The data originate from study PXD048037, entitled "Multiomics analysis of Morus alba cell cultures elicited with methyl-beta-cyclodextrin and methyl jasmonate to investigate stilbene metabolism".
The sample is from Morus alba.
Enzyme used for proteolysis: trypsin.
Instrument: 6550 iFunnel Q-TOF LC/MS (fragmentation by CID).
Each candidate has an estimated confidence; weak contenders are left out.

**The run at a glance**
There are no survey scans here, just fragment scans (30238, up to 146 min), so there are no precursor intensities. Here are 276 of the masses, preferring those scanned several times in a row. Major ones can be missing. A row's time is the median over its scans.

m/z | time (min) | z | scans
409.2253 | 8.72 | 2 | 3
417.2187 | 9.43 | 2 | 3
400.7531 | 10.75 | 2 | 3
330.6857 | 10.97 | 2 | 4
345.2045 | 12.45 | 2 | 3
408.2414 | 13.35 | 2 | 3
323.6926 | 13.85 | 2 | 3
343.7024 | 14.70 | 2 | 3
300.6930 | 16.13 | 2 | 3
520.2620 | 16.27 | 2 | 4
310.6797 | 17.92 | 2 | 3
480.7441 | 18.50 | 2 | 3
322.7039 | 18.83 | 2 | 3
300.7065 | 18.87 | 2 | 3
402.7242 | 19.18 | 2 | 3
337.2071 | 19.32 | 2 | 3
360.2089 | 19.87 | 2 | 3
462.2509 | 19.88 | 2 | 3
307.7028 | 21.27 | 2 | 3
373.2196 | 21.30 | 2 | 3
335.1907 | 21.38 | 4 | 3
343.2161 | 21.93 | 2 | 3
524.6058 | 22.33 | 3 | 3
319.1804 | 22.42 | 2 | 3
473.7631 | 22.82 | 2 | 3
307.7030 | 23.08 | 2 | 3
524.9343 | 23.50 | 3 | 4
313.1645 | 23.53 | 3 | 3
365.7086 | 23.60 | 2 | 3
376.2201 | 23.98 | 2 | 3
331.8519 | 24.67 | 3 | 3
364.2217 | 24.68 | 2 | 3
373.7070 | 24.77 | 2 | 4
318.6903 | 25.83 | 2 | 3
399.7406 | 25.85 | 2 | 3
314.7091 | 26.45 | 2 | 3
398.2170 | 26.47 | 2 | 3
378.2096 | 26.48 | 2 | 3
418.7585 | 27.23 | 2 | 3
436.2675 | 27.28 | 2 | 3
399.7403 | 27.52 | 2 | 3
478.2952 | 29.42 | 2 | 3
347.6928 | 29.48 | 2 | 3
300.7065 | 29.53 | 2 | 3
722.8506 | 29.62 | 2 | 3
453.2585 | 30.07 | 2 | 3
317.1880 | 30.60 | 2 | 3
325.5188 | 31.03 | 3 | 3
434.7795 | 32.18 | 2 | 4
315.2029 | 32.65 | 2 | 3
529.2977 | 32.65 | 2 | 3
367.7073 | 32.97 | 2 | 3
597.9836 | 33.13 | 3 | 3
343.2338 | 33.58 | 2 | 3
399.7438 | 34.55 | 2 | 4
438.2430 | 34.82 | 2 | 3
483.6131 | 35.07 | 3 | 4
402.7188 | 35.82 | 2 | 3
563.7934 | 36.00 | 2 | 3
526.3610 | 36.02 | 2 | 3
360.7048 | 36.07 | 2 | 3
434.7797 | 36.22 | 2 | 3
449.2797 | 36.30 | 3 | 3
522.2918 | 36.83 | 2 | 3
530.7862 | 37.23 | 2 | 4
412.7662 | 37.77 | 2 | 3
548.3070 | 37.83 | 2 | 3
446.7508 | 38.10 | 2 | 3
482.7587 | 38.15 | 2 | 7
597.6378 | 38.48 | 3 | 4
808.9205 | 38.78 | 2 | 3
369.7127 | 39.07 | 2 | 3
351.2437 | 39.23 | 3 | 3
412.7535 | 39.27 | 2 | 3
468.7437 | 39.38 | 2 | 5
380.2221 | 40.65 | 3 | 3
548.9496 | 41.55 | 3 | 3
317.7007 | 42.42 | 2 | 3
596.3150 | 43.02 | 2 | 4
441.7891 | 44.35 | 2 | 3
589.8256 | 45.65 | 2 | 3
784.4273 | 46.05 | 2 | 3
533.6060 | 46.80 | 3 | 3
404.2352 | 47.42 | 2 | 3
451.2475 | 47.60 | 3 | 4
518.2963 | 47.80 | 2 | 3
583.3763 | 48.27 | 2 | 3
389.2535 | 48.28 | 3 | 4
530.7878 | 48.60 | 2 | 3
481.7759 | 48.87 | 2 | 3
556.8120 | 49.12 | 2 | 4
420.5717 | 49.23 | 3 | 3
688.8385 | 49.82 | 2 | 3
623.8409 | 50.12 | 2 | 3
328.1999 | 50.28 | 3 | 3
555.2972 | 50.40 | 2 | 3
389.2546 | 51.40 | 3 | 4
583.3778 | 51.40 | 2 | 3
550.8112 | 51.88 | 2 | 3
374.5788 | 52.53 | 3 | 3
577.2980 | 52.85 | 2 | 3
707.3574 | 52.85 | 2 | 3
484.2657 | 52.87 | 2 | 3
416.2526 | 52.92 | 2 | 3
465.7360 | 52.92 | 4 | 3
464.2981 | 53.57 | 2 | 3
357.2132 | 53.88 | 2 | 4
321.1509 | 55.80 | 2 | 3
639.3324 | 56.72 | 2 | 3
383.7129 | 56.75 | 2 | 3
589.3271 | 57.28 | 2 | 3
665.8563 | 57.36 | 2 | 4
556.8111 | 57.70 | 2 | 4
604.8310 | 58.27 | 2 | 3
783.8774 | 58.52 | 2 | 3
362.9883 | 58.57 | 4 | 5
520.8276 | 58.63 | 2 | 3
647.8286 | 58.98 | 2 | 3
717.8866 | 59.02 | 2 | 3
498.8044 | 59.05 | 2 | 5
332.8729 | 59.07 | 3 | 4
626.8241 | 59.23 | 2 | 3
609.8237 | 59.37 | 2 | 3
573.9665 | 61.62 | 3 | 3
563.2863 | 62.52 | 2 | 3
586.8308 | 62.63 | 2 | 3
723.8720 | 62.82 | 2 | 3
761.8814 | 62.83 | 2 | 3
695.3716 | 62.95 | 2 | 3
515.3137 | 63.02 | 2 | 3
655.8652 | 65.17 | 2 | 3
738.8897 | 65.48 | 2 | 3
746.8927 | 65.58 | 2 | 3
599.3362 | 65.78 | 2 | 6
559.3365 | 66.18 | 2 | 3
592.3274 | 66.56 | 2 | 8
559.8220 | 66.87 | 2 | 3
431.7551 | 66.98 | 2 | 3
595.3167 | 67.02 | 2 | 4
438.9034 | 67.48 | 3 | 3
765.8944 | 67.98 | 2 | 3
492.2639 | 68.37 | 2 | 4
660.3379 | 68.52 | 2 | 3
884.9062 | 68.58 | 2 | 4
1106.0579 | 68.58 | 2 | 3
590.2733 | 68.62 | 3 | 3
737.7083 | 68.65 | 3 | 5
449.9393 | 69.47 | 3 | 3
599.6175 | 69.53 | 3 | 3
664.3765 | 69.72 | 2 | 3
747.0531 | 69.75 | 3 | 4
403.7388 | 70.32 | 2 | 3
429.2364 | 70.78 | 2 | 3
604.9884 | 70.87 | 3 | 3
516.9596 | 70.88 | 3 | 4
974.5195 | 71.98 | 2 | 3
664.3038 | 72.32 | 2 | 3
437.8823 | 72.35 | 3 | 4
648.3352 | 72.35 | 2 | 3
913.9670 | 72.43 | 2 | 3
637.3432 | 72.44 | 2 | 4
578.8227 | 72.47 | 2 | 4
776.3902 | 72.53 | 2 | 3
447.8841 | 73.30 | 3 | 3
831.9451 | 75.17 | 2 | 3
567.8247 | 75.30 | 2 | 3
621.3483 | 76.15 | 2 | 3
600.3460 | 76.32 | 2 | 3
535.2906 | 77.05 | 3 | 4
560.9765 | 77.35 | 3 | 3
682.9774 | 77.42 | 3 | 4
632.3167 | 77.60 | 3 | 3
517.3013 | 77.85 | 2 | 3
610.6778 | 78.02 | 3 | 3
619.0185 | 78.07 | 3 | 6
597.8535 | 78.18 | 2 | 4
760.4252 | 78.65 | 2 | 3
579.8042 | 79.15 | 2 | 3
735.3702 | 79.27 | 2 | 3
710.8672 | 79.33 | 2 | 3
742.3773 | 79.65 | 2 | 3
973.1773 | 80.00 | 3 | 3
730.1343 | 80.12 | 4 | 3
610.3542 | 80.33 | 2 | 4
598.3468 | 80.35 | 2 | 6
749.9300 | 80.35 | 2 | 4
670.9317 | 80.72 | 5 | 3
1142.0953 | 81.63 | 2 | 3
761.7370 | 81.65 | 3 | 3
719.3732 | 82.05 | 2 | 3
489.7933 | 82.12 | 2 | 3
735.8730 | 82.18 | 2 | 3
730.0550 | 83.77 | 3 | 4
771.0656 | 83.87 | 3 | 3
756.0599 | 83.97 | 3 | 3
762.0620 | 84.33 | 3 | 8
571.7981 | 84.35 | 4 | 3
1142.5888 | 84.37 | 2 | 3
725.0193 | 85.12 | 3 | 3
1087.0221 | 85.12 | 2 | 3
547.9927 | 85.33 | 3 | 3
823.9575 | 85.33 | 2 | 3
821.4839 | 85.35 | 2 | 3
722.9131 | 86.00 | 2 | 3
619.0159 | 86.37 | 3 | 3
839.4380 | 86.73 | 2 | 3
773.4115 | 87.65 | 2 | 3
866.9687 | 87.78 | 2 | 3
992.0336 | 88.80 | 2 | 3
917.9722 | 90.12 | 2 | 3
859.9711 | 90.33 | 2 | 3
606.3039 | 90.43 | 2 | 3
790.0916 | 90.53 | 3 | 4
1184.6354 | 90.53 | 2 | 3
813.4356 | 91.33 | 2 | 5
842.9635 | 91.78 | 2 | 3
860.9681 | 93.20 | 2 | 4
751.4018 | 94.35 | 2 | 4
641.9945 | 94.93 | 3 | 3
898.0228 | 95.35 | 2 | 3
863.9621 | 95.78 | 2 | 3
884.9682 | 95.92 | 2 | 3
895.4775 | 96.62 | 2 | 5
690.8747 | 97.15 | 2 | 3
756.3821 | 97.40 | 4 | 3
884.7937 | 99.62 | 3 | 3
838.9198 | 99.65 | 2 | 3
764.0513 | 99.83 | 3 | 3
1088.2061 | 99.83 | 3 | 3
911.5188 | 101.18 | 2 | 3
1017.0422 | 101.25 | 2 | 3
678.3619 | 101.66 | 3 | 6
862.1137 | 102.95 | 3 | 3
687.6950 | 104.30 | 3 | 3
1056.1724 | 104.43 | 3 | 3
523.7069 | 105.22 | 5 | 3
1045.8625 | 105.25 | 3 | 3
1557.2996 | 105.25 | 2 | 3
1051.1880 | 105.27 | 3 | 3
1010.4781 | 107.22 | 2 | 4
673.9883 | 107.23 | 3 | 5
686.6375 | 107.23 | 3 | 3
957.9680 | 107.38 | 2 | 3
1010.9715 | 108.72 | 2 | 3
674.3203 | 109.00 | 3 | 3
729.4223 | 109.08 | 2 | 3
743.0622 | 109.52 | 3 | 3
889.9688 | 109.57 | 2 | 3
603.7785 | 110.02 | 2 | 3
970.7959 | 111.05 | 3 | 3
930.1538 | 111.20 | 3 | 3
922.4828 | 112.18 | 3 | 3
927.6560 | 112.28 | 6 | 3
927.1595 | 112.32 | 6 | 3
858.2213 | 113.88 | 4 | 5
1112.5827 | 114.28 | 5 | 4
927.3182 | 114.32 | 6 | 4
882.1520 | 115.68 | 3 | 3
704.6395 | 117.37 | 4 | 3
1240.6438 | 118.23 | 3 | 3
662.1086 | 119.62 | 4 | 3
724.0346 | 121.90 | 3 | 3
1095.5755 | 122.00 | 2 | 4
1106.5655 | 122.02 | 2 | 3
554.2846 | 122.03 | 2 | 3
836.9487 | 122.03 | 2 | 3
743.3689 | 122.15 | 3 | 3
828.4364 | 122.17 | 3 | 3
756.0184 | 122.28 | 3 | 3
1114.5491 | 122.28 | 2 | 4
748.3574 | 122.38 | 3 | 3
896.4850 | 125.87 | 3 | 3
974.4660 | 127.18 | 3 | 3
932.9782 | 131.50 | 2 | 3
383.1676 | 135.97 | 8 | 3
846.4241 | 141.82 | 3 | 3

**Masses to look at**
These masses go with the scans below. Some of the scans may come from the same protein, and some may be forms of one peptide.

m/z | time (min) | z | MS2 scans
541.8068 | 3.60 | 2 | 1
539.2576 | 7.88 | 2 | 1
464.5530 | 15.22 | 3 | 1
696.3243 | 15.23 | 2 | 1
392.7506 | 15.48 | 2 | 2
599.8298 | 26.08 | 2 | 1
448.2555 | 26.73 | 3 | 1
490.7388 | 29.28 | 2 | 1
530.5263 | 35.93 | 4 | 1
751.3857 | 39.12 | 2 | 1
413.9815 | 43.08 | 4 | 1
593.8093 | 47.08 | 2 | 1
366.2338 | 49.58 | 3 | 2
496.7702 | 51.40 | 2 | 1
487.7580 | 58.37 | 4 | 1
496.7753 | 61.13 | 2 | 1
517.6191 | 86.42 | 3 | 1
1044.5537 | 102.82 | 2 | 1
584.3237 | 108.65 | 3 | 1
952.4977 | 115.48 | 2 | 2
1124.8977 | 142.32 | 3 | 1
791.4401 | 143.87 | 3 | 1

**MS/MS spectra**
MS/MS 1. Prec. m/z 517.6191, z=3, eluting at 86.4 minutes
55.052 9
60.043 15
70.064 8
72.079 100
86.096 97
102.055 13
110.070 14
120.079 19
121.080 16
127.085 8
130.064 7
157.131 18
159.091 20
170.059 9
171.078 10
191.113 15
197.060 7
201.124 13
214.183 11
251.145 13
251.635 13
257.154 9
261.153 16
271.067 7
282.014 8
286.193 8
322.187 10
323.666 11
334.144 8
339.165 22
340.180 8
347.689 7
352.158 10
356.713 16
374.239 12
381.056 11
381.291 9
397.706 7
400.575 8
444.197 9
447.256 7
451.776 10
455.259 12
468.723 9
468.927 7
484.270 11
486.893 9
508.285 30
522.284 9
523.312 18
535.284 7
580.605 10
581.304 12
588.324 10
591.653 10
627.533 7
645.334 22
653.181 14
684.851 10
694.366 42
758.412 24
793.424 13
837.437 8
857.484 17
Annotation: y4 (508.285) | y5 (694.366) | y5^2 (347.689) | y6 (793.424) | b2 (251.145) | b3 (322.187) | b6 (645.334) | b7 (758.412) | b8 (857.484) | b9^2 (522.284) | y5-NH3^2 (339.165) | Imm-S (60.043) | Imm-P (70.064) | Imm-V (72.079) | Imm-L/I (86.096) | Imm-E (102.055) | Imm-H (110.070) | Imm-F (120.079) | Imm-W (159.091)
Assignment: IHAPPEIVWSFVR
Confidence in the match: 0.99
Source protein: Pyrabactin resistance 1 protein (A0A6G8IS14, Morus alba)

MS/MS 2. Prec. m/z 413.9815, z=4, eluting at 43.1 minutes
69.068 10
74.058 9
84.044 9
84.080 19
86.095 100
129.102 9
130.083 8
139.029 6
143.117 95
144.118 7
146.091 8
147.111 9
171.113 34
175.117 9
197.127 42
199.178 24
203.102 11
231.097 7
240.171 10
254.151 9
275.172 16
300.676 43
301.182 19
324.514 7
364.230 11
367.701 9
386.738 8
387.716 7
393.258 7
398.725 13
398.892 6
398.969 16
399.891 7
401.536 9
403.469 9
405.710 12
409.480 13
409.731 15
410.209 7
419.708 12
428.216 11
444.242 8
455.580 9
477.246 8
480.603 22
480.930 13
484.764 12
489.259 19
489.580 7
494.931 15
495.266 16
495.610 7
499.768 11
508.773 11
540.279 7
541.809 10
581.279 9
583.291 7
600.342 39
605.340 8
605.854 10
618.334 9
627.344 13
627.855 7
Annotation: none
Assignment: unassigned

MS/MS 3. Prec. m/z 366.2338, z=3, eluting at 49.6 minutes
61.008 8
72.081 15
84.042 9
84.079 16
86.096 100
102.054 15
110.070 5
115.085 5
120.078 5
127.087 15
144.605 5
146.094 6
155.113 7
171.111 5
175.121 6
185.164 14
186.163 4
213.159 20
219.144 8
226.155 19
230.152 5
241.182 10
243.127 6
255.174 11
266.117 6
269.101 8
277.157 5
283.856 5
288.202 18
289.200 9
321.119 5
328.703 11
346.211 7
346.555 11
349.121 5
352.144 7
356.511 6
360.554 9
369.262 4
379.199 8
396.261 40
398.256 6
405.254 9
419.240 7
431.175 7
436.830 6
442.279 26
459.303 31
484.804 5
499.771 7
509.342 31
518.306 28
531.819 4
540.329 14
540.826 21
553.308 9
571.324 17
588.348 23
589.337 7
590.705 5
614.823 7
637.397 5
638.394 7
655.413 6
Annotation: y1 (175.121) | y2 (288.202) | y2^2 (144.605) | y3 (459.303) | y3^2 (230.152) | y4 (588.348) | y8^2 (484.804) | b2 (226.155) | b4 (396.261) | b5 (509.342) | b5^2 (255.174) | b6 (638.394) | b7^2 (405.254) | y3-NH3 (442.279) | y4-NH3 (571.324) | precursor-NH3^3 (360.554) | Imm-L/I (86.096) | Imm-E (102.054)
Assignment: KPGLLEK[+43.0058]LR
Confidence in the match: 0.90
Source protein: Dehydrin ERD10 (L484_011671, W9RF95, Morus notabilis)

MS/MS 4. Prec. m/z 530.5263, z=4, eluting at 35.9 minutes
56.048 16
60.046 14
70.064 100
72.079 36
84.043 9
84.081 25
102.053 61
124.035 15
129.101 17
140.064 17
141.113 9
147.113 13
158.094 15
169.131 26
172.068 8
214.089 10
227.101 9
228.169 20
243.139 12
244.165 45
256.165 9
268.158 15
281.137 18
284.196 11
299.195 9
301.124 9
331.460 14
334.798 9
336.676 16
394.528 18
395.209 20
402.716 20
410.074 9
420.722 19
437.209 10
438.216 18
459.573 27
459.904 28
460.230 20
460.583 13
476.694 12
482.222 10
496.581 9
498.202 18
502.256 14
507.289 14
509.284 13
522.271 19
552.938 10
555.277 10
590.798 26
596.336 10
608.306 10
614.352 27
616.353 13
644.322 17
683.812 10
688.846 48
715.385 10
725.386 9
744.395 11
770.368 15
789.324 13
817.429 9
Annotation: y1 (147.113) | y2 (244.165) | y4 (502.256) | y7^2 (438.216) | y9^2 (555.277) | y10^2 (590.798) | y12^2 (688.846) | y12^3 (459.573) | b2 (228.169) | b6 (614.352) | b8^2 (420.722) | y1-H2O (129.101) | b6-H2O (596.336) | b7-H2O (725.386) | Imm-S (60.046) | Imm-P (70.064) | Imm-V (72.079) | Imm-K-NH3 (84.081) | y12^3 isotope (459.904)
Assignment: VKVSEAQ[+0.9840]PVAAYHHVEEPK
Confidence in the match: 0.75
Alternative assignments: VKVSEAQPVAAYHHVEEPK at M+1 - 0.15
Source protein: Dehydrin ERD10 (L484_011671, W9RF95, Morus notabilis)

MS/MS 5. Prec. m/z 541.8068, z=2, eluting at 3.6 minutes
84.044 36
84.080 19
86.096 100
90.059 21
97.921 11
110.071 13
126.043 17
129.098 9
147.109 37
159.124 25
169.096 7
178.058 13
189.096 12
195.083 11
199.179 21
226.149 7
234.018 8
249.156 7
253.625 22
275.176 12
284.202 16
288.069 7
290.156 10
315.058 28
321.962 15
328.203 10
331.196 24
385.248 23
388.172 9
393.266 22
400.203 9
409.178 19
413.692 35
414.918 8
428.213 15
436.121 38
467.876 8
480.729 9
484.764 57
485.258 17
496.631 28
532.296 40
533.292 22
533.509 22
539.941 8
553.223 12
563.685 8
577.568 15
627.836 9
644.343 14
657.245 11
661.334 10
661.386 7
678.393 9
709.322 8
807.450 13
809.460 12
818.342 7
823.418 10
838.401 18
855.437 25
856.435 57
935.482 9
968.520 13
Annotation: y2 (275.176) | y7 (855.437) | y7^2 (428.213) | y8 (968.520) | y8^2 (484.764) | b3 (284.202) | b6 (678.393) | b7 (807.450) | b8 (935.482) | y7-NH3 (838.401) | a2 (199.179) | precursor-H2O^2 (532.296) | Imm-E-H2O (84.044) | Imm-K-NH3 (84.080) | Imm-L/I (86.096) | Imm-H (110.071) | y7 isotope (856.435)
Assignment: ILGHKEEQK at M+1
Confidence in the match: 0.95
Source protein: Dehydrin ERD10 (L484_011671, W9RF95, Morus notabilis)

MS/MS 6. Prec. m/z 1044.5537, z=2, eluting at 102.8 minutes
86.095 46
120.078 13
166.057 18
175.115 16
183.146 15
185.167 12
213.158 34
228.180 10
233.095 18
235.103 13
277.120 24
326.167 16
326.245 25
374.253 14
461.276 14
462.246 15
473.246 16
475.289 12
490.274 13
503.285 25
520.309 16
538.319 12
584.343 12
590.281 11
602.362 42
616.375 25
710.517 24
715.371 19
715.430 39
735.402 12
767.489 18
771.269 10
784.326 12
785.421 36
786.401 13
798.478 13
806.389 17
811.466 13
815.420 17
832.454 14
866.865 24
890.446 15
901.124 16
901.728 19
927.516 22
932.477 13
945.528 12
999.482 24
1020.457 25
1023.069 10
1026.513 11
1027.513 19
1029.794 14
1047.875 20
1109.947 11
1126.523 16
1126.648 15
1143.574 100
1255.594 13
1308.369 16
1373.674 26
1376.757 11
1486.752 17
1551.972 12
Annotation: y7 (785.421) | y8 (932.477) | y10 (1143.574) | y12 (1373.674) | y13 (1486.752) | b2 (213.158) | b3 (326.245) | b5 (602.362) | b6 (715.430) | b8 (945.528) | y11-NH3 (1255.594) | b5-H2O (584.343) | b7-H2O (798.478) | b8-H2O (927.516) | a2 (185.167) | internal-LIFE (503.285) | Imm-L/I (86.095) | Imm-F (120.078)
Assignment: VLIFEITEPNFPVDEAVR
Confidence in the match: 0.90
Source protein: DNA-damage-repair/toleration protein (L484_026016, W9RFT6, Morus notabilis)

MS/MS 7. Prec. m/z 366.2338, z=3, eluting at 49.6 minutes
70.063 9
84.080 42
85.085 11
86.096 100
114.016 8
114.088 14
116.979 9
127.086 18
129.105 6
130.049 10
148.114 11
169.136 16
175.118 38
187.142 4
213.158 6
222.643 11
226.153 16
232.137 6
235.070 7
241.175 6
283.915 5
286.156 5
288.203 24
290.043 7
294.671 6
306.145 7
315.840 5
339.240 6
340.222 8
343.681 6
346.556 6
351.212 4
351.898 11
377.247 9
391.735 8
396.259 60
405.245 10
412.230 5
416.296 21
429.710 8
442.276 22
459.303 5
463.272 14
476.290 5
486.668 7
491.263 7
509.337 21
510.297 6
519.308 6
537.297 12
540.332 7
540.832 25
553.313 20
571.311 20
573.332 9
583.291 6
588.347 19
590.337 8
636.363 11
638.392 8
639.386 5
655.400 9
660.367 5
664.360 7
The same precursor as scan 3 and at about the same time. The peaks in common include scan 3's b4, b5, b6, b7^2, y1, y2, y3 and y4.
Annotation: y1 (175.118) | y2 (288.203) | y3 (459.303) | y4 (588.347) | y4^2 (294.671) | y5^2 (351.212) | b2 (226.153) | b4 (396.259) | b5 (509.337) | b6 (638.392) | b7^2 (405.245) | y3-NH3 (442.276) | y4-NH3 (571.311) | y4-NH3^2 (286.156) | y8-NH3^2 (476.290) | Imm-P (70.063) | Imm-K-NH3 (84.080) | Imm-L/I (86.096)
Assignment: KPGLLEK[+43.0058]LR
Confidence in the match: 0.90
Source protein: Dehydrin ERD10 (L484_011671, W9RF95, Morus notabilis)

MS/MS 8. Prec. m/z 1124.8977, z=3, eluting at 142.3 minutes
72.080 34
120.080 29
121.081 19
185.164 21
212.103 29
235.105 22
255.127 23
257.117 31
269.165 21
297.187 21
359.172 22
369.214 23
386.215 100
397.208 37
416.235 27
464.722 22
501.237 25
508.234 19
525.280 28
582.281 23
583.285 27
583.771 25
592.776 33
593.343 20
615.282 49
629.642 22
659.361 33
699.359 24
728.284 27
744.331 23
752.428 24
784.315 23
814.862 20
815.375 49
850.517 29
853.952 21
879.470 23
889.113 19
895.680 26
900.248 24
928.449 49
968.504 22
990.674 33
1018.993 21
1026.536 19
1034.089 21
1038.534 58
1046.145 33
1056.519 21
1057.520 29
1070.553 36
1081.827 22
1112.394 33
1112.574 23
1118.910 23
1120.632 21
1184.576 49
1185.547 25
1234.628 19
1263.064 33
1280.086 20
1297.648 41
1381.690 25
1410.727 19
Annotation: y3 (386.215) | y4 (501.237) | y5 (615.282) | y6 (744.331) | y7 (815.375) | y8 (928.449) | y8^2 (464.722) | y9 (1056.519) | y10 (1184.576) | y10^2 (592.776) | y11 (1297.648) | y12 (1410.727) | b7 (752.428) | b11 (1234.628) | b12 (1381.690) | y10-H2O^2 (583.771) | precursor-H2O^3 (1118.910) | internal-GPG (212.103) | internal-FGPG (359.172) | internal-PGLE (397.208) | Imm-V (72.080) | Imm-F (120.080)
Assignment: VPTNLNLGDYFFGPGLEQLIQQLAENDPNR
Confidence in the match: 0.90
Source protein: RING-type E3 ubiquitin transferase (L484_000879, W9T1E8, Morus notabilis)

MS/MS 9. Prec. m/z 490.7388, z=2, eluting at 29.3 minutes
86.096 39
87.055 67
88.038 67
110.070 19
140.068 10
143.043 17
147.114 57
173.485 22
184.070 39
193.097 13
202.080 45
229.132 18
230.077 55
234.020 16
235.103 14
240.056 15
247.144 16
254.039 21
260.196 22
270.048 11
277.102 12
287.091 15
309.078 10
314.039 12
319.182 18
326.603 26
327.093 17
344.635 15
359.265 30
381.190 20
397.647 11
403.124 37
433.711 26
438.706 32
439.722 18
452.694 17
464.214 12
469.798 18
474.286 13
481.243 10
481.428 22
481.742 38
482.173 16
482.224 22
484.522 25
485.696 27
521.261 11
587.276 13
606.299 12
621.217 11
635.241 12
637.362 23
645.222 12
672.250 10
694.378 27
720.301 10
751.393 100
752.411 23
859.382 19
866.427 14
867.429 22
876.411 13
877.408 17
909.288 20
Annotation: y1 (147.114) | y2 (260.196) | y3 (359.265) | y4 (474.286) | y5 (637.362) | y5^2 (319.182) | y6 (694.378) | y7 (751.393) | y8 (866.427) | y8^2 (433.711) | b2 (230.077) | y4-NH3^2 (229.132) | b4-NH3 (327.093) | a1 (87.055) | a2 (202.080) | precursor-H2O^2 (481.742) | precursor-NH3^2 (482.224) | Imm-L/I (86.096)
Assignment: NDGGYDVIK
Confidence in the match: 0.99
Source protein: Glutamine synthetase (L484_004957, W9SA98, Morus notabilis)

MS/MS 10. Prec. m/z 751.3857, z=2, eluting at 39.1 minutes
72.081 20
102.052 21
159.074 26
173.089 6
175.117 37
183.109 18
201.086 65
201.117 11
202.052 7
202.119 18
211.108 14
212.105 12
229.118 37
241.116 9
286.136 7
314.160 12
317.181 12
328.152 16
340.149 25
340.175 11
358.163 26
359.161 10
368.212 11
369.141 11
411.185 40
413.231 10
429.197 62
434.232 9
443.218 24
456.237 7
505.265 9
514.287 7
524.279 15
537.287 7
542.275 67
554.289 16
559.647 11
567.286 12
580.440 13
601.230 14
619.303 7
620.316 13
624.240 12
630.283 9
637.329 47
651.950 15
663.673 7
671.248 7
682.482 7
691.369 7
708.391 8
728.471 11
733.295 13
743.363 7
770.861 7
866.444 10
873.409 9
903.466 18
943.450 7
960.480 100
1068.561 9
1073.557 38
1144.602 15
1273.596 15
Annotation: y1 (175.117) | y4 (434.232) | y5 (505.265) | y9 (903.466) | y10 (960.480) | y11 (1073.557) | y11^2 (537.287) | y12 (1144.602) | y13^2 (637.329) | b2 (229.118) | b3 (358.163) | b4 (429.197) | b5 (542.275) | y10-NH3 (943.450) | b2-H2O (211.108) | b3-H2O (340.149) | b4-H2O (411.185) | b5-H2O (524.279) | a5 (514.287) | internal-AS (159.074) | internal-EA (201.086) | Imm-V (72.081)
Assignment: EVEAIGGNINATASR
Confidence in the match: 0.99
Source protein: Complex III subunit II (L484_026297, W9RH22, Morus notabilis)

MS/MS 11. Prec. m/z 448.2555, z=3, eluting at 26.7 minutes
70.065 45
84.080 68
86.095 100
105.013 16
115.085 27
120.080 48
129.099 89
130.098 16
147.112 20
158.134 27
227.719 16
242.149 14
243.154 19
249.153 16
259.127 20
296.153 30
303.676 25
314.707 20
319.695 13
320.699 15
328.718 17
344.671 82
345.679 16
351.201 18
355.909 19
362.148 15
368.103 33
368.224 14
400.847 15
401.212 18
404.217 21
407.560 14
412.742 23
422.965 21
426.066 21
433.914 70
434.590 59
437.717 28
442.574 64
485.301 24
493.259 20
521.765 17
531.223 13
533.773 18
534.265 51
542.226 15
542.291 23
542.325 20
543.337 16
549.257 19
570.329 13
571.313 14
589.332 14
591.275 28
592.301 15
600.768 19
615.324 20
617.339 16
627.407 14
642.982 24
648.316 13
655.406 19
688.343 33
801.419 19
Annotation: y1 (147.112) | y4 (534.265) | y5 (591.275) | y6 (688.343) | y6^2 (344.671) | y7 (801.419) | y7^2 (401.212) | y10^2 (615.324) | b4 (542.325) | b5 (655.406) | y1-H2O (129.099) | b5-NH3^2 (319.695) | b6-NH3^2 (368.224) | precursor-NH3^3 (442.574) | Imm-P (70.065) | Imm-K-NH3 (84.080) | Imm-L/I (86.095)
Assignment: IKEK[+43.0058]LPGYHSK
Confidence in the match: 0.45
Alternative assignments: IK[+43.0058]EKLPGYHSK - 0.25; [+43.0058]-IKEKLPGYHSK - 0.15
Source protein: Dehydrin ERD10 (L484_011671, W9RF95, Morus notabilis)

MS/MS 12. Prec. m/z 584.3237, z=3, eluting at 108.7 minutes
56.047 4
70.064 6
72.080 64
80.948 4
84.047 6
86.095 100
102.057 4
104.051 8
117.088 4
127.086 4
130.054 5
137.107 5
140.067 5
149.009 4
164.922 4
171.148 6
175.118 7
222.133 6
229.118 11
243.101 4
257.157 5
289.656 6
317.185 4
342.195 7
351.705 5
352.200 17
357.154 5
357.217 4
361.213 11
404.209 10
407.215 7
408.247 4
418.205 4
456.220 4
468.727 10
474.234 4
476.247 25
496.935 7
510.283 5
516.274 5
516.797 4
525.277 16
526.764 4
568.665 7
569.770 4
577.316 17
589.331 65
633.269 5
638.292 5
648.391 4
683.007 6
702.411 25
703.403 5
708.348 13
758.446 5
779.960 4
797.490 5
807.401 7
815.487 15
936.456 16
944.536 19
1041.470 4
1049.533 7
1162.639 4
Annotation: y1 (175.118) | y3 (361.213) | y4 (476.247) | y5 (589.331) | y6 (702.411) | y6^2 (351.705) | y7 (815.487) | y7^2 (408.247) | y8 (944.536) | b3 (352.200) | b5 (577.316) | b6 (708.348) | b7 (807.401) | b7^2 (404.209) | b8 (936.456) | b8^2 (468.727) | b9 (1049.533) | b9^2 (525.277) | b10 (1162.639) | y2-NH3 (257.157) | y7-H2O (797.490) | b9-H2O^2 (516.274) | internal-VE (229.118) | Imm-P (70.064) | Imm-V (72.080) | Imm-L/I (86.095) | Imm-M (104.051)
Assignment: THIPQMVELLIDSVR
Confidence in the match: 0.99
Source protein: Complex III subunit II (L484_026297, W9RH22, Morus notabilis)

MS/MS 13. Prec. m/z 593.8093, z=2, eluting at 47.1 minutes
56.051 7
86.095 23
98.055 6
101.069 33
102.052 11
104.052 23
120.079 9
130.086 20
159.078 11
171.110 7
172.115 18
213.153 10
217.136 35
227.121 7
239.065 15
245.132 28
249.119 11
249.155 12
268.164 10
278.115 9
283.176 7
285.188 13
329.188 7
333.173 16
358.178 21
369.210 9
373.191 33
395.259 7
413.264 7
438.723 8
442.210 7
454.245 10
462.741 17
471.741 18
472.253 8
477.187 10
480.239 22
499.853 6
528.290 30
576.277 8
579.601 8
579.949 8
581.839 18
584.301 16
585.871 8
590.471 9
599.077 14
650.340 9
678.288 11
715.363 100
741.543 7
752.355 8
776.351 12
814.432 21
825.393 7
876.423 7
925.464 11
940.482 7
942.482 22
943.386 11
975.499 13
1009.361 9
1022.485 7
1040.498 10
Annotation: y6 (715.363) | y6^2 (358.178) | y7 (814.432) | y8 (942.482) | y8^2 (471.741) | y9^2 (528.290) | b2 (245.132) | b3 (373.191) | b4 (472.253) | b9 (1040.498) | y1-NH3 (130.086) | y8-NH3 (925.464) | y8-H2O^2 (462.741) | b2-H2O (227.121) | b4-H2O (454.245) | b9-H2O (1022.485) | a2 (217.136) | Imm-L/I (86.095) | Imm-Q (101.069) | Imm-M (104.052)
Assignment: MLQVPQDDIK
Confidence in the match: 0.95
Source protein: Outer envelope pore protein 37 (L484_020346, W9RFB9, Morus notabilis)

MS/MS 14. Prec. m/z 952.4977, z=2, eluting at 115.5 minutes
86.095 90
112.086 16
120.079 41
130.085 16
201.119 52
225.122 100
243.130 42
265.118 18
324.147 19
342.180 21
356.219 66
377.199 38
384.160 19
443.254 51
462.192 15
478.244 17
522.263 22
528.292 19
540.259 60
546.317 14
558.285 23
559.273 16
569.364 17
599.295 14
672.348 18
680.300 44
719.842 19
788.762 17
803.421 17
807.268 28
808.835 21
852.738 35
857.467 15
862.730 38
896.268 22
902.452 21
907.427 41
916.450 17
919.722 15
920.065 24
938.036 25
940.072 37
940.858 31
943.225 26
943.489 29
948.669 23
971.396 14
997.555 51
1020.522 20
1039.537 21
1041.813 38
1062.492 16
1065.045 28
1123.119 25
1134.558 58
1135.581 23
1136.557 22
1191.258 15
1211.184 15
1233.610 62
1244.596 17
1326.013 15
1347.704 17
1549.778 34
Annotation: y3 (377.199) | y4 (478.244) | y6 (680.300) | y8 (907.427) | y9 (1020.522) | y10 (1134.558) | y11 (1233.610) | b2 (243.130) | b3 (356.219) | b4 (443.254) | b5 (558.285) | b9 (997.555) | y1-NH3 (130.085) | y10-NH3^2 (559.273) | b2-H2O (225.122) | b5-H2O (540.259) | precursor-H2O^2 (943.489) | Imm-L/I (86.095)
Assignment: [+42.0106]-SLLSDLVNLNLSDTTEK
Confidence in the match: 0.99
Source protein: Glutamine synthetase (L484_004957, W9SA98, Morus notabilis)

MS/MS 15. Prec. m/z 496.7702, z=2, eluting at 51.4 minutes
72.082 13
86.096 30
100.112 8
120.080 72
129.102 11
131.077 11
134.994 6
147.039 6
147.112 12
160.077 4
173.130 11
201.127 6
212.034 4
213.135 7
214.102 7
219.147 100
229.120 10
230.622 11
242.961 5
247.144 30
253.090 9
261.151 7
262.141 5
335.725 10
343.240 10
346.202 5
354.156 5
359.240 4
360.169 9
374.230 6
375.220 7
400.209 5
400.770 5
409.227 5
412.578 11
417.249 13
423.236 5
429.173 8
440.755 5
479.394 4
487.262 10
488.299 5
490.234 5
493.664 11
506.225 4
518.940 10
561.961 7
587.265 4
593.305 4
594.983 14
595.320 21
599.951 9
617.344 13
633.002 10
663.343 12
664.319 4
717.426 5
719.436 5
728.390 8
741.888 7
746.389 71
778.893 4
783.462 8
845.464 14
Annotation: y1 (147.112) | y2 (262.141) | y3 (375.220) | y4 (488.299) | y5 (617.344) | y6 (746.389) | y7 (845.464) | y7^2 (423.236) | b2 (247.144) | y1-H2O (129.102) | y6-H2O (728.390) | a2 (219.147) | Imm-V (72.082) | Imm-L/I (86.096) | Imm-F (120.080)
Assignment: FVEEILDK
Confidence in the match: 0.99
Source protein: YbaK/aminoacyl-tRNA synthetase-associated domain-containing protein (L484_020173, W9QVS0, Morus notabilis)

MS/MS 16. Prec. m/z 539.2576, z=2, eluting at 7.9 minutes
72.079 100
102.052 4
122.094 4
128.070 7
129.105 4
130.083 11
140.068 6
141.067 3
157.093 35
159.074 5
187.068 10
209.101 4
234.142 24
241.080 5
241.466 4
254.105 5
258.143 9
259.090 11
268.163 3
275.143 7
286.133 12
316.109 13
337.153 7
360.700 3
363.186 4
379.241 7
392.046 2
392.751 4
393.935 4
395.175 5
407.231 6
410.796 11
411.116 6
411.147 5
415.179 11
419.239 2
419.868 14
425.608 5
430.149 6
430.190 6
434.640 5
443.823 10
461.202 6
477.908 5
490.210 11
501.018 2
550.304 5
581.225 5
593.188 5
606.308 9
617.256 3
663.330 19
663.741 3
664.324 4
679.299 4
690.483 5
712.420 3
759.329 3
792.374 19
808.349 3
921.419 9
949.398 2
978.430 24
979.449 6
Annotation: y2 (234.142) | y3 (363.186) | y5^2 (275.143) | y6 (606.308) | y7 (663.330) | y8 (792.374) | y9 (921.419) | y10 (978.430) | b4 (415.179) | a3 (258.143) | internal-EE-H2O (241.080) | internal-EE (259.090) | Imm-V (72.079)
Assignment: VGEEGGSVESK
Confidence in the match: 0.99
Source protein: Dehydrin ERD10 (L484_011671, W9RF95, Morus notabilis)

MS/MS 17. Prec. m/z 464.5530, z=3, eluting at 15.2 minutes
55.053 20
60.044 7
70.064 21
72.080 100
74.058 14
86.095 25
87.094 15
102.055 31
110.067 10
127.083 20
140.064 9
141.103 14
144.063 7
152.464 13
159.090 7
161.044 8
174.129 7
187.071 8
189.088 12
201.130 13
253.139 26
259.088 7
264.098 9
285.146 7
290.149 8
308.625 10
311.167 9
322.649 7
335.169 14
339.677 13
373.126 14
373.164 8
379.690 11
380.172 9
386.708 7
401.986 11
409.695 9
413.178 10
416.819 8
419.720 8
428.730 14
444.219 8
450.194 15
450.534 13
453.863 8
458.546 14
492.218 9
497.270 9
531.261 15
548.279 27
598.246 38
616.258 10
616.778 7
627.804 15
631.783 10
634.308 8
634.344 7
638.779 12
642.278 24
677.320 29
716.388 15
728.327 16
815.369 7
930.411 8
Annotation: y2 (290.149) | y4 (548.279) | y5 (677.320) | b7 (616.258) | y3-NH3 (444.219) | y4-NH3 (531.261) | y6-H2O^2 (379.690) | b7-H2O (598.246) | precursor-H2O^3 (458.546) | Imm-S (60.044) | Imm-V (72.080) | Imm-E (102.055)
Assignment: VGEEGGSVESK[+43.0058]DR
Confidence in the match: 0.40
Source protein: Dehydrin ERD10 (L484_011671, W9RF95, Morus notabilis), if the peptide is right

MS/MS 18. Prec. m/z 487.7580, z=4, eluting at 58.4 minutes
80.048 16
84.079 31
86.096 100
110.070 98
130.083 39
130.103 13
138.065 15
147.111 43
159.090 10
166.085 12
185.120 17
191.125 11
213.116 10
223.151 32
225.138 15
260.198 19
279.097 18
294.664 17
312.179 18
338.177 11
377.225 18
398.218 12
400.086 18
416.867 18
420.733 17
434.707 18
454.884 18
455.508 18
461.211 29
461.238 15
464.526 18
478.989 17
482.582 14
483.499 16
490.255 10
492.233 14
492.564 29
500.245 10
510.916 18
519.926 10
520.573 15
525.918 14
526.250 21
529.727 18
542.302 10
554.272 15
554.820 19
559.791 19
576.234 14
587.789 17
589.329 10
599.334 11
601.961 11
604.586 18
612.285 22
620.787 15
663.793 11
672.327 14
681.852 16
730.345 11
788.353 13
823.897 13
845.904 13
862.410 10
Annotation: y1 (147.111) | y2 (260.198) | y7^2 (420.733) | b3 (338.177) | b5^2 (294.664) | b8^2 (490.255) | b10^2 (612.285) | b12^3 (492.233) | b13^2 (788.353) | b13^3 (525.918) | y11-NH3^2 (672.327) | a2 (223.151) | precursor-NH3^4 (483.499) | Imm-L/I (86.096) | Imm-H (110.070) | b13^3 isotope (526.250)
Assignment: HLSLHYDLEDHNTLLK
Confidence in the match: 0.90
Source protein: Outer envelope pore protein 37 (L484_020346, W9RFB9, Morus notabilis)

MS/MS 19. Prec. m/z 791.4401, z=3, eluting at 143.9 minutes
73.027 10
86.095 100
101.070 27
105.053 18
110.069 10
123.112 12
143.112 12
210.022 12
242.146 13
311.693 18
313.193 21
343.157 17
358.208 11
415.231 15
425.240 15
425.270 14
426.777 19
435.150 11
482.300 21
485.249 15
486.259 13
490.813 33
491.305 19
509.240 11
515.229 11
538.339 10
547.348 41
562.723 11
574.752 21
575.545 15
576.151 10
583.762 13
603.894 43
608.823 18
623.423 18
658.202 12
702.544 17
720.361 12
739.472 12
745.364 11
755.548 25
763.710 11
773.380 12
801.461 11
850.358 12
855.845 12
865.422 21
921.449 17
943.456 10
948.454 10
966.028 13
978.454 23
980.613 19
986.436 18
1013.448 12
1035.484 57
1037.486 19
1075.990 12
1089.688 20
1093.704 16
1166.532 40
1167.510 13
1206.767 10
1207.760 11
Annotation: y4 (358.208) | y5 (415.231) | y6 (486.259) | y8 (720.361) | y11 (921.449) | y12 (978.454) | y13 (1035.484) | y14 (1166.532) | y14^2 (583.762) | b3 (313.193) | b7 (739.472) | b9 (980.613) | b10 (1093.704) | b11 (1206.767) | y13-H2O^2 (509.240) | y14-H2O^2 (574.752) | a1 (101.070) | Imm-L/I (86.095) | b11 isotope (1207.760)
Assignment: QAILLTVLQLLMGGGGSFSAGGPGK
Confidence in the match: 0.98
Source protein: Complex III subunit II (L484_026297, W9RH22, Morus notabilis)

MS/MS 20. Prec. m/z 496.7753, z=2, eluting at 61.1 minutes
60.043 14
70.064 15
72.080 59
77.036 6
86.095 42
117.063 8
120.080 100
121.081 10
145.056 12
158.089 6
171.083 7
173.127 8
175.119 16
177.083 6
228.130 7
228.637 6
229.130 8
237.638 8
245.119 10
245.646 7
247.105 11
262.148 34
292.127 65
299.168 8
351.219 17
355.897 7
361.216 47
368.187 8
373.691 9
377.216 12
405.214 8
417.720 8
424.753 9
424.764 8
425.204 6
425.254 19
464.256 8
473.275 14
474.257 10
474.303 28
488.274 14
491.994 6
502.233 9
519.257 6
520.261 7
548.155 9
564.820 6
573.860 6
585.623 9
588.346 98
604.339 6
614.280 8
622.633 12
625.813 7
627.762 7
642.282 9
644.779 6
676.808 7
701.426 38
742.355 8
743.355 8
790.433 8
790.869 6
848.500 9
Annotation: y1 (175.119) | y2 (262.148) | y3 (361.216) | y4 (474.303) | y5 (588.346) | y6 (701.426) | y6^2 (351.219) | b3 (292.127) | b4 (405.214) | b5 (519.257) | y1-NH3 (158.089) | b5-NH3 (502.233) | a4 (377.216) | precursor-NH3^2 (488.274) | Imm-V (72.080) | Imm-L/I (86.095) | Imm-F (120.080) | Imm-F isotope (121.081)
Assignment: SFGLNLVSR
Confidence in the match: 0.45
Alternative assignments: SGFLNLVSR - 0.45
Source protein: CAAX prenyl protease (L484_021485, W9SCF4, Morus notabilis), if the peptide is right

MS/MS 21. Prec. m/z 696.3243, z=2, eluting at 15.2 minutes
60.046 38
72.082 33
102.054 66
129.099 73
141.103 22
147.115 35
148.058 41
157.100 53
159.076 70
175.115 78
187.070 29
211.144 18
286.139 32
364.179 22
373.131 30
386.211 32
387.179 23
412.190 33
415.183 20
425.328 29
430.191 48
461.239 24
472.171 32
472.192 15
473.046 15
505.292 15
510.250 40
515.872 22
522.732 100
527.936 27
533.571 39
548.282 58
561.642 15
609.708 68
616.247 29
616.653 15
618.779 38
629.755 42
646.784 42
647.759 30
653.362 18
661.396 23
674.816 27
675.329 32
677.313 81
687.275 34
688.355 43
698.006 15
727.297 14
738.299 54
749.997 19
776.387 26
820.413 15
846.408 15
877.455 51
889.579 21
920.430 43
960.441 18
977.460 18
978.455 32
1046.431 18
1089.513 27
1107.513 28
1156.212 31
Relative to scan 16, the neutral mass is about 314.13 Da heavier. The peaks in common include that scan's b4. Shifted by that mass: that scan's y2 to 548.282 (y4 here), y3 to 677.313 (y5 here), y6 to 920.430 (y8 here), y7 to 977.460 (y9 here).
Annotation: y3 (461.239) | y4 (548.282) | y5 (677.313) | y6 (776.387) | y8 (920.430) | y9 (977.460) | y12^2 (646.784) | b2 (157.100) | b3 (286.139) | b4 (415.183) | b7 (616.247) | y7-NH3 (846.408) | y9-NH3 (960.441) | internal-GEEG (373.131) | Imm-V (72.082) | Imm-E (102.054)
Assignment: VGEEGGSVESK[+43.0058]DR
Confidence in the match: 0.85
Source protein: Dehydrin ERD10 (L484_011671, W9RF95, Morus notabilis)

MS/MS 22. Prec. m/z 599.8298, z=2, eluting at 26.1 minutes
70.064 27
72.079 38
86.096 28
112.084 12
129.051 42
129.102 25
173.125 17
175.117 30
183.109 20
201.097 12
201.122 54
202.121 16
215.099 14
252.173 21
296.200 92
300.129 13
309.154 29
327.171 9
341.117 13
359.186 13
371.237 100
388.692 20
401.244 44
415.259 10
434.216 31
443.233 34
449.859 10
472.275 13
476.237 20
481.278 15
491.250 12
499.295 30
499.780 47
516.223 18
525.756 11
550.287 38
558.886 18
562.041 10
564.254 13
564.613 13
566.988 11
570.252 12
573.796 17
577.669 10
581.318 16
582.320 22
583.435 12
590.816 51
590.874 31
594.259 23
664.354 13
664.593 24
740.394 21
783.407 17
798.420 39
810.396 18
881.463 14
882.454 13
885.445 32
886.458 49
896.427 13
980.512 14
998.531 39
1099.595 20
Annotation: y1 (175.117) | y3 (371.237) | y4 (499.295) | y7 (798.420) | y8 (885.445) | y8^2 (443.233) | y9 (998.531) | y9^2 (499.780) | y10 (1099.595) | y10^2 (550.287) | b2 (201.122) | b4 (401.244) | y8-H2O^2 (434.216) | y9-H2O (980.512) | y9-NH3^2 (491.250) | b2-H2O (183.109) | b3-H2O (296.200) | b8-H2O (810.396) | a2 (173.125) | precursor-H2O^2 (590.816) | internal-GNQ (300.129) | Imm-P (70.064) | Imm-V (72.079) | Imm-L/I (86.096)
Assignment: VTLSGNQQPVR
Confidence in the match: 0.99
Source protein: Nucleoid-associated protein (L484_003694, W9RZY9, Morus notabilis)

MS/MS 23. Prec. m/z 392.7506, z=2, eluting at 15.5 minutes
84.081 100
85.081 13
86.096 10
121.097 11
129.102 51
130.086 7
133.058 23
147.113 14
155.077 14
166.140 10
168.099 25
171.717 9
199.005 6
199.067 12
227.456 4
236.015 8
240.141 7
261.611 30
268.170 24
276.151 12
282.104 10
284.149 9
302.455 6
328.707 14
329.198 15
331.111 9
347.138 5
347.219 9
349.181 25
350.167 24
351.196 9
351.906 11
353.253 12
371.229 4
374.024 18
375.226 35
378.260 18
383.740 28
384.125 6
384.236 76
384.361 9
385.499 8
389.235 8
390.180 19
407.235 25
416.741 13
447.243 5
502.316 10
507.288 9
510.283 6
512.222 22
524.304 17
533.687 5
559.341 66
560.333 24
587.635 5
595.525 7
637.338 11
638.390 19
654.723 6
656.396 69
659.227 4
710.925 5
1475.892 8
Relative to scan 3, this peptide measures about 312.19 Da lighter. Shared peaks include that scan's b6. Shifted by that mass, divided by the ion's charge: scan 3's y3 to 147.113 (y1 here), y4 to 276.151 (y2 here), y8^2 to 328.707 (y6^2 here).
Annotation: y1 (147.113) | y2 (276.151) | y3 (389.235) | y4 (502.316) | y5 (559.341) | y6 (656.396) | y6^2 (328.707) | b6 (638.390) | y1-H2O (129.102) | y1-NH3 (130.086) | y3-H2O (371.229) | precursor-H2O^2 (383.740) | precursor-NH3^2 (384.236) | Imm-K-NH3 (84.081) | Imm-L/I (86.096)
Assignment: KPGLLEK
Confidence in the match: 0.99
Source protein: Dehydrin ERD10 (L484_011671, W9RF95, Morus notabilis)

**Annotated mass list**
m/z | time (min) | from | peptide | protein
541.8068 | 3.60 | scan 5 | ILGHKEEQK at M+1 | Dehydrin ERD10 (W9RF95)
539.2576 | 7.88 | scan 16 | VGEEGGSVESK | Dehydrin ERD10 (W9RF95)
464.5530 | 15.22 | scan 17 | VGEEGGSVESK[+43.0058]DR (only a guess) | Dehydrin ERD10 (W9RF95), if the peptide is right
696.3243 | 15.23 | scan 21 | VGEEGGSVESK[+43.0058]DR | Dehydrin ERD10 (W9RF95)
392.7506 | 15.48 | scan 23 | KPGLLEK | Dehydrin ERD10 (W9RF95)
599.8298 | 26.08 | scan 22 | VTLSGNQQPVR | Nucleoid-associated protein (W9RZY9)
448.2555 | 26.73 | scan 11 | IKEK[+43.0058]LPGYHSK (site uncertain) | Dehydrin ERD10 (W9RF95)
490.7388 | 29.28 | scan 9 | NDGGYDVIK | Glutamine synthetase (W9SA98)
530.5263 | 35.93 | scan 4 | VKVSEAQ[+0.9840]PVAAYHHVEEPK (uncertain) | Dehydrin ERD10 (W9RF95)
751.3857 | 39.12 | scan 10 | EVEAIGGNINATASR | Complex III subunit II (W9RH22)
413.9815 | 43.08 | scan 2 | not assigned | -
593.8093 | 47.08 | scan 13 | MLQVPQDDIK | Outer envelope pore protein 37 (W9RFB9)
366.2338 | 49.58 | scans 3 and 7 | KPGLLEK[+43.0058]LR | Dehydrin ERD10 (W9RF95)
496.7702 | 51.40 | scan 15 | FVEEILDK | YbaK/aminoacyl-tRNA synthetase-associated domain-containing protein (W9QVS0)
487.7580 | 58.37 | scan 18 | HLSLHYDLEDHNTLLK | Outer envelope pore protein 37 (W9RFB9)
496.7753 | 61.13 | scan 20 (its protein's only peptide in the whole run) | SFGLNLVSR (only a guess) | CAAX prenyl protease (W9SCF4), if the peptide is right (rests on one peptide)
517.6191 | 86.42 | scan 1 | IHAPPEIVWSFVR | Pyrabactin resistance 1 protein (A0A6G8IS14)
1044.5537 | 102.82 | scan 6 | VLIFEITEPNFPVDEAVR | DNA-damage-repair/toleration protein (W9RFT6)
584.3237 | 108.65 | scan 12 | THIPQMVELLIDSVR | Complex III subunit II (W9RH22)
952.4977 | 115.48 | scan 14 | [+42.0106]-SLLSDLVNLNLSDTTEK | Glutamine synthetase (W9SA98)
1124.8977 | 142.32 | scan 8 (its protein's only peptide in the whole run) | VPTNLNLGDYFFGPGLEQLIQQLAENDPNR | RING-type E3 ubiquitin transferase (W9T1E8) (rests on one peptide)
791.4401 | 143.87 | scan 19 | QAILLTVLQLLMGGGGSFSAGGPGK | Complex III subunit II (W9RH22)

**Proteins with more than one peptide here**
- Scans 3, 4, 5, 7, 11, 16, 21 and 23: 7 peptides of Dehydrin ERD10 (L484_011671, W9RF95, Morus notabilis). These scans cover residues 14-26, 68-86, 94-102, 136-144 and 226-236 of its 252 residues. Scan 17 may belong here too.
- Scans 9 and 14: 2 peptides of Glutamine synthetase (L484_004957, W9SA98, Morus notabilis). These scans cover residues 2-18 and 259-267 of its 356 residues.
- Scans 10, 12 and 19: 3 peptides of Complex III subunit II (L484_026297, W9RH22, Morus notabilis). These scans cover residues 140-154, 166-180 and 323-347 of its 505 residues.
- Scans 13 and 18: 2 peptides of Outer envelope pore protein 37 (L484_020346, W9RFB9, Morus notabilis). These scans cover residues 97-112 and 310-319 of its 333 residues.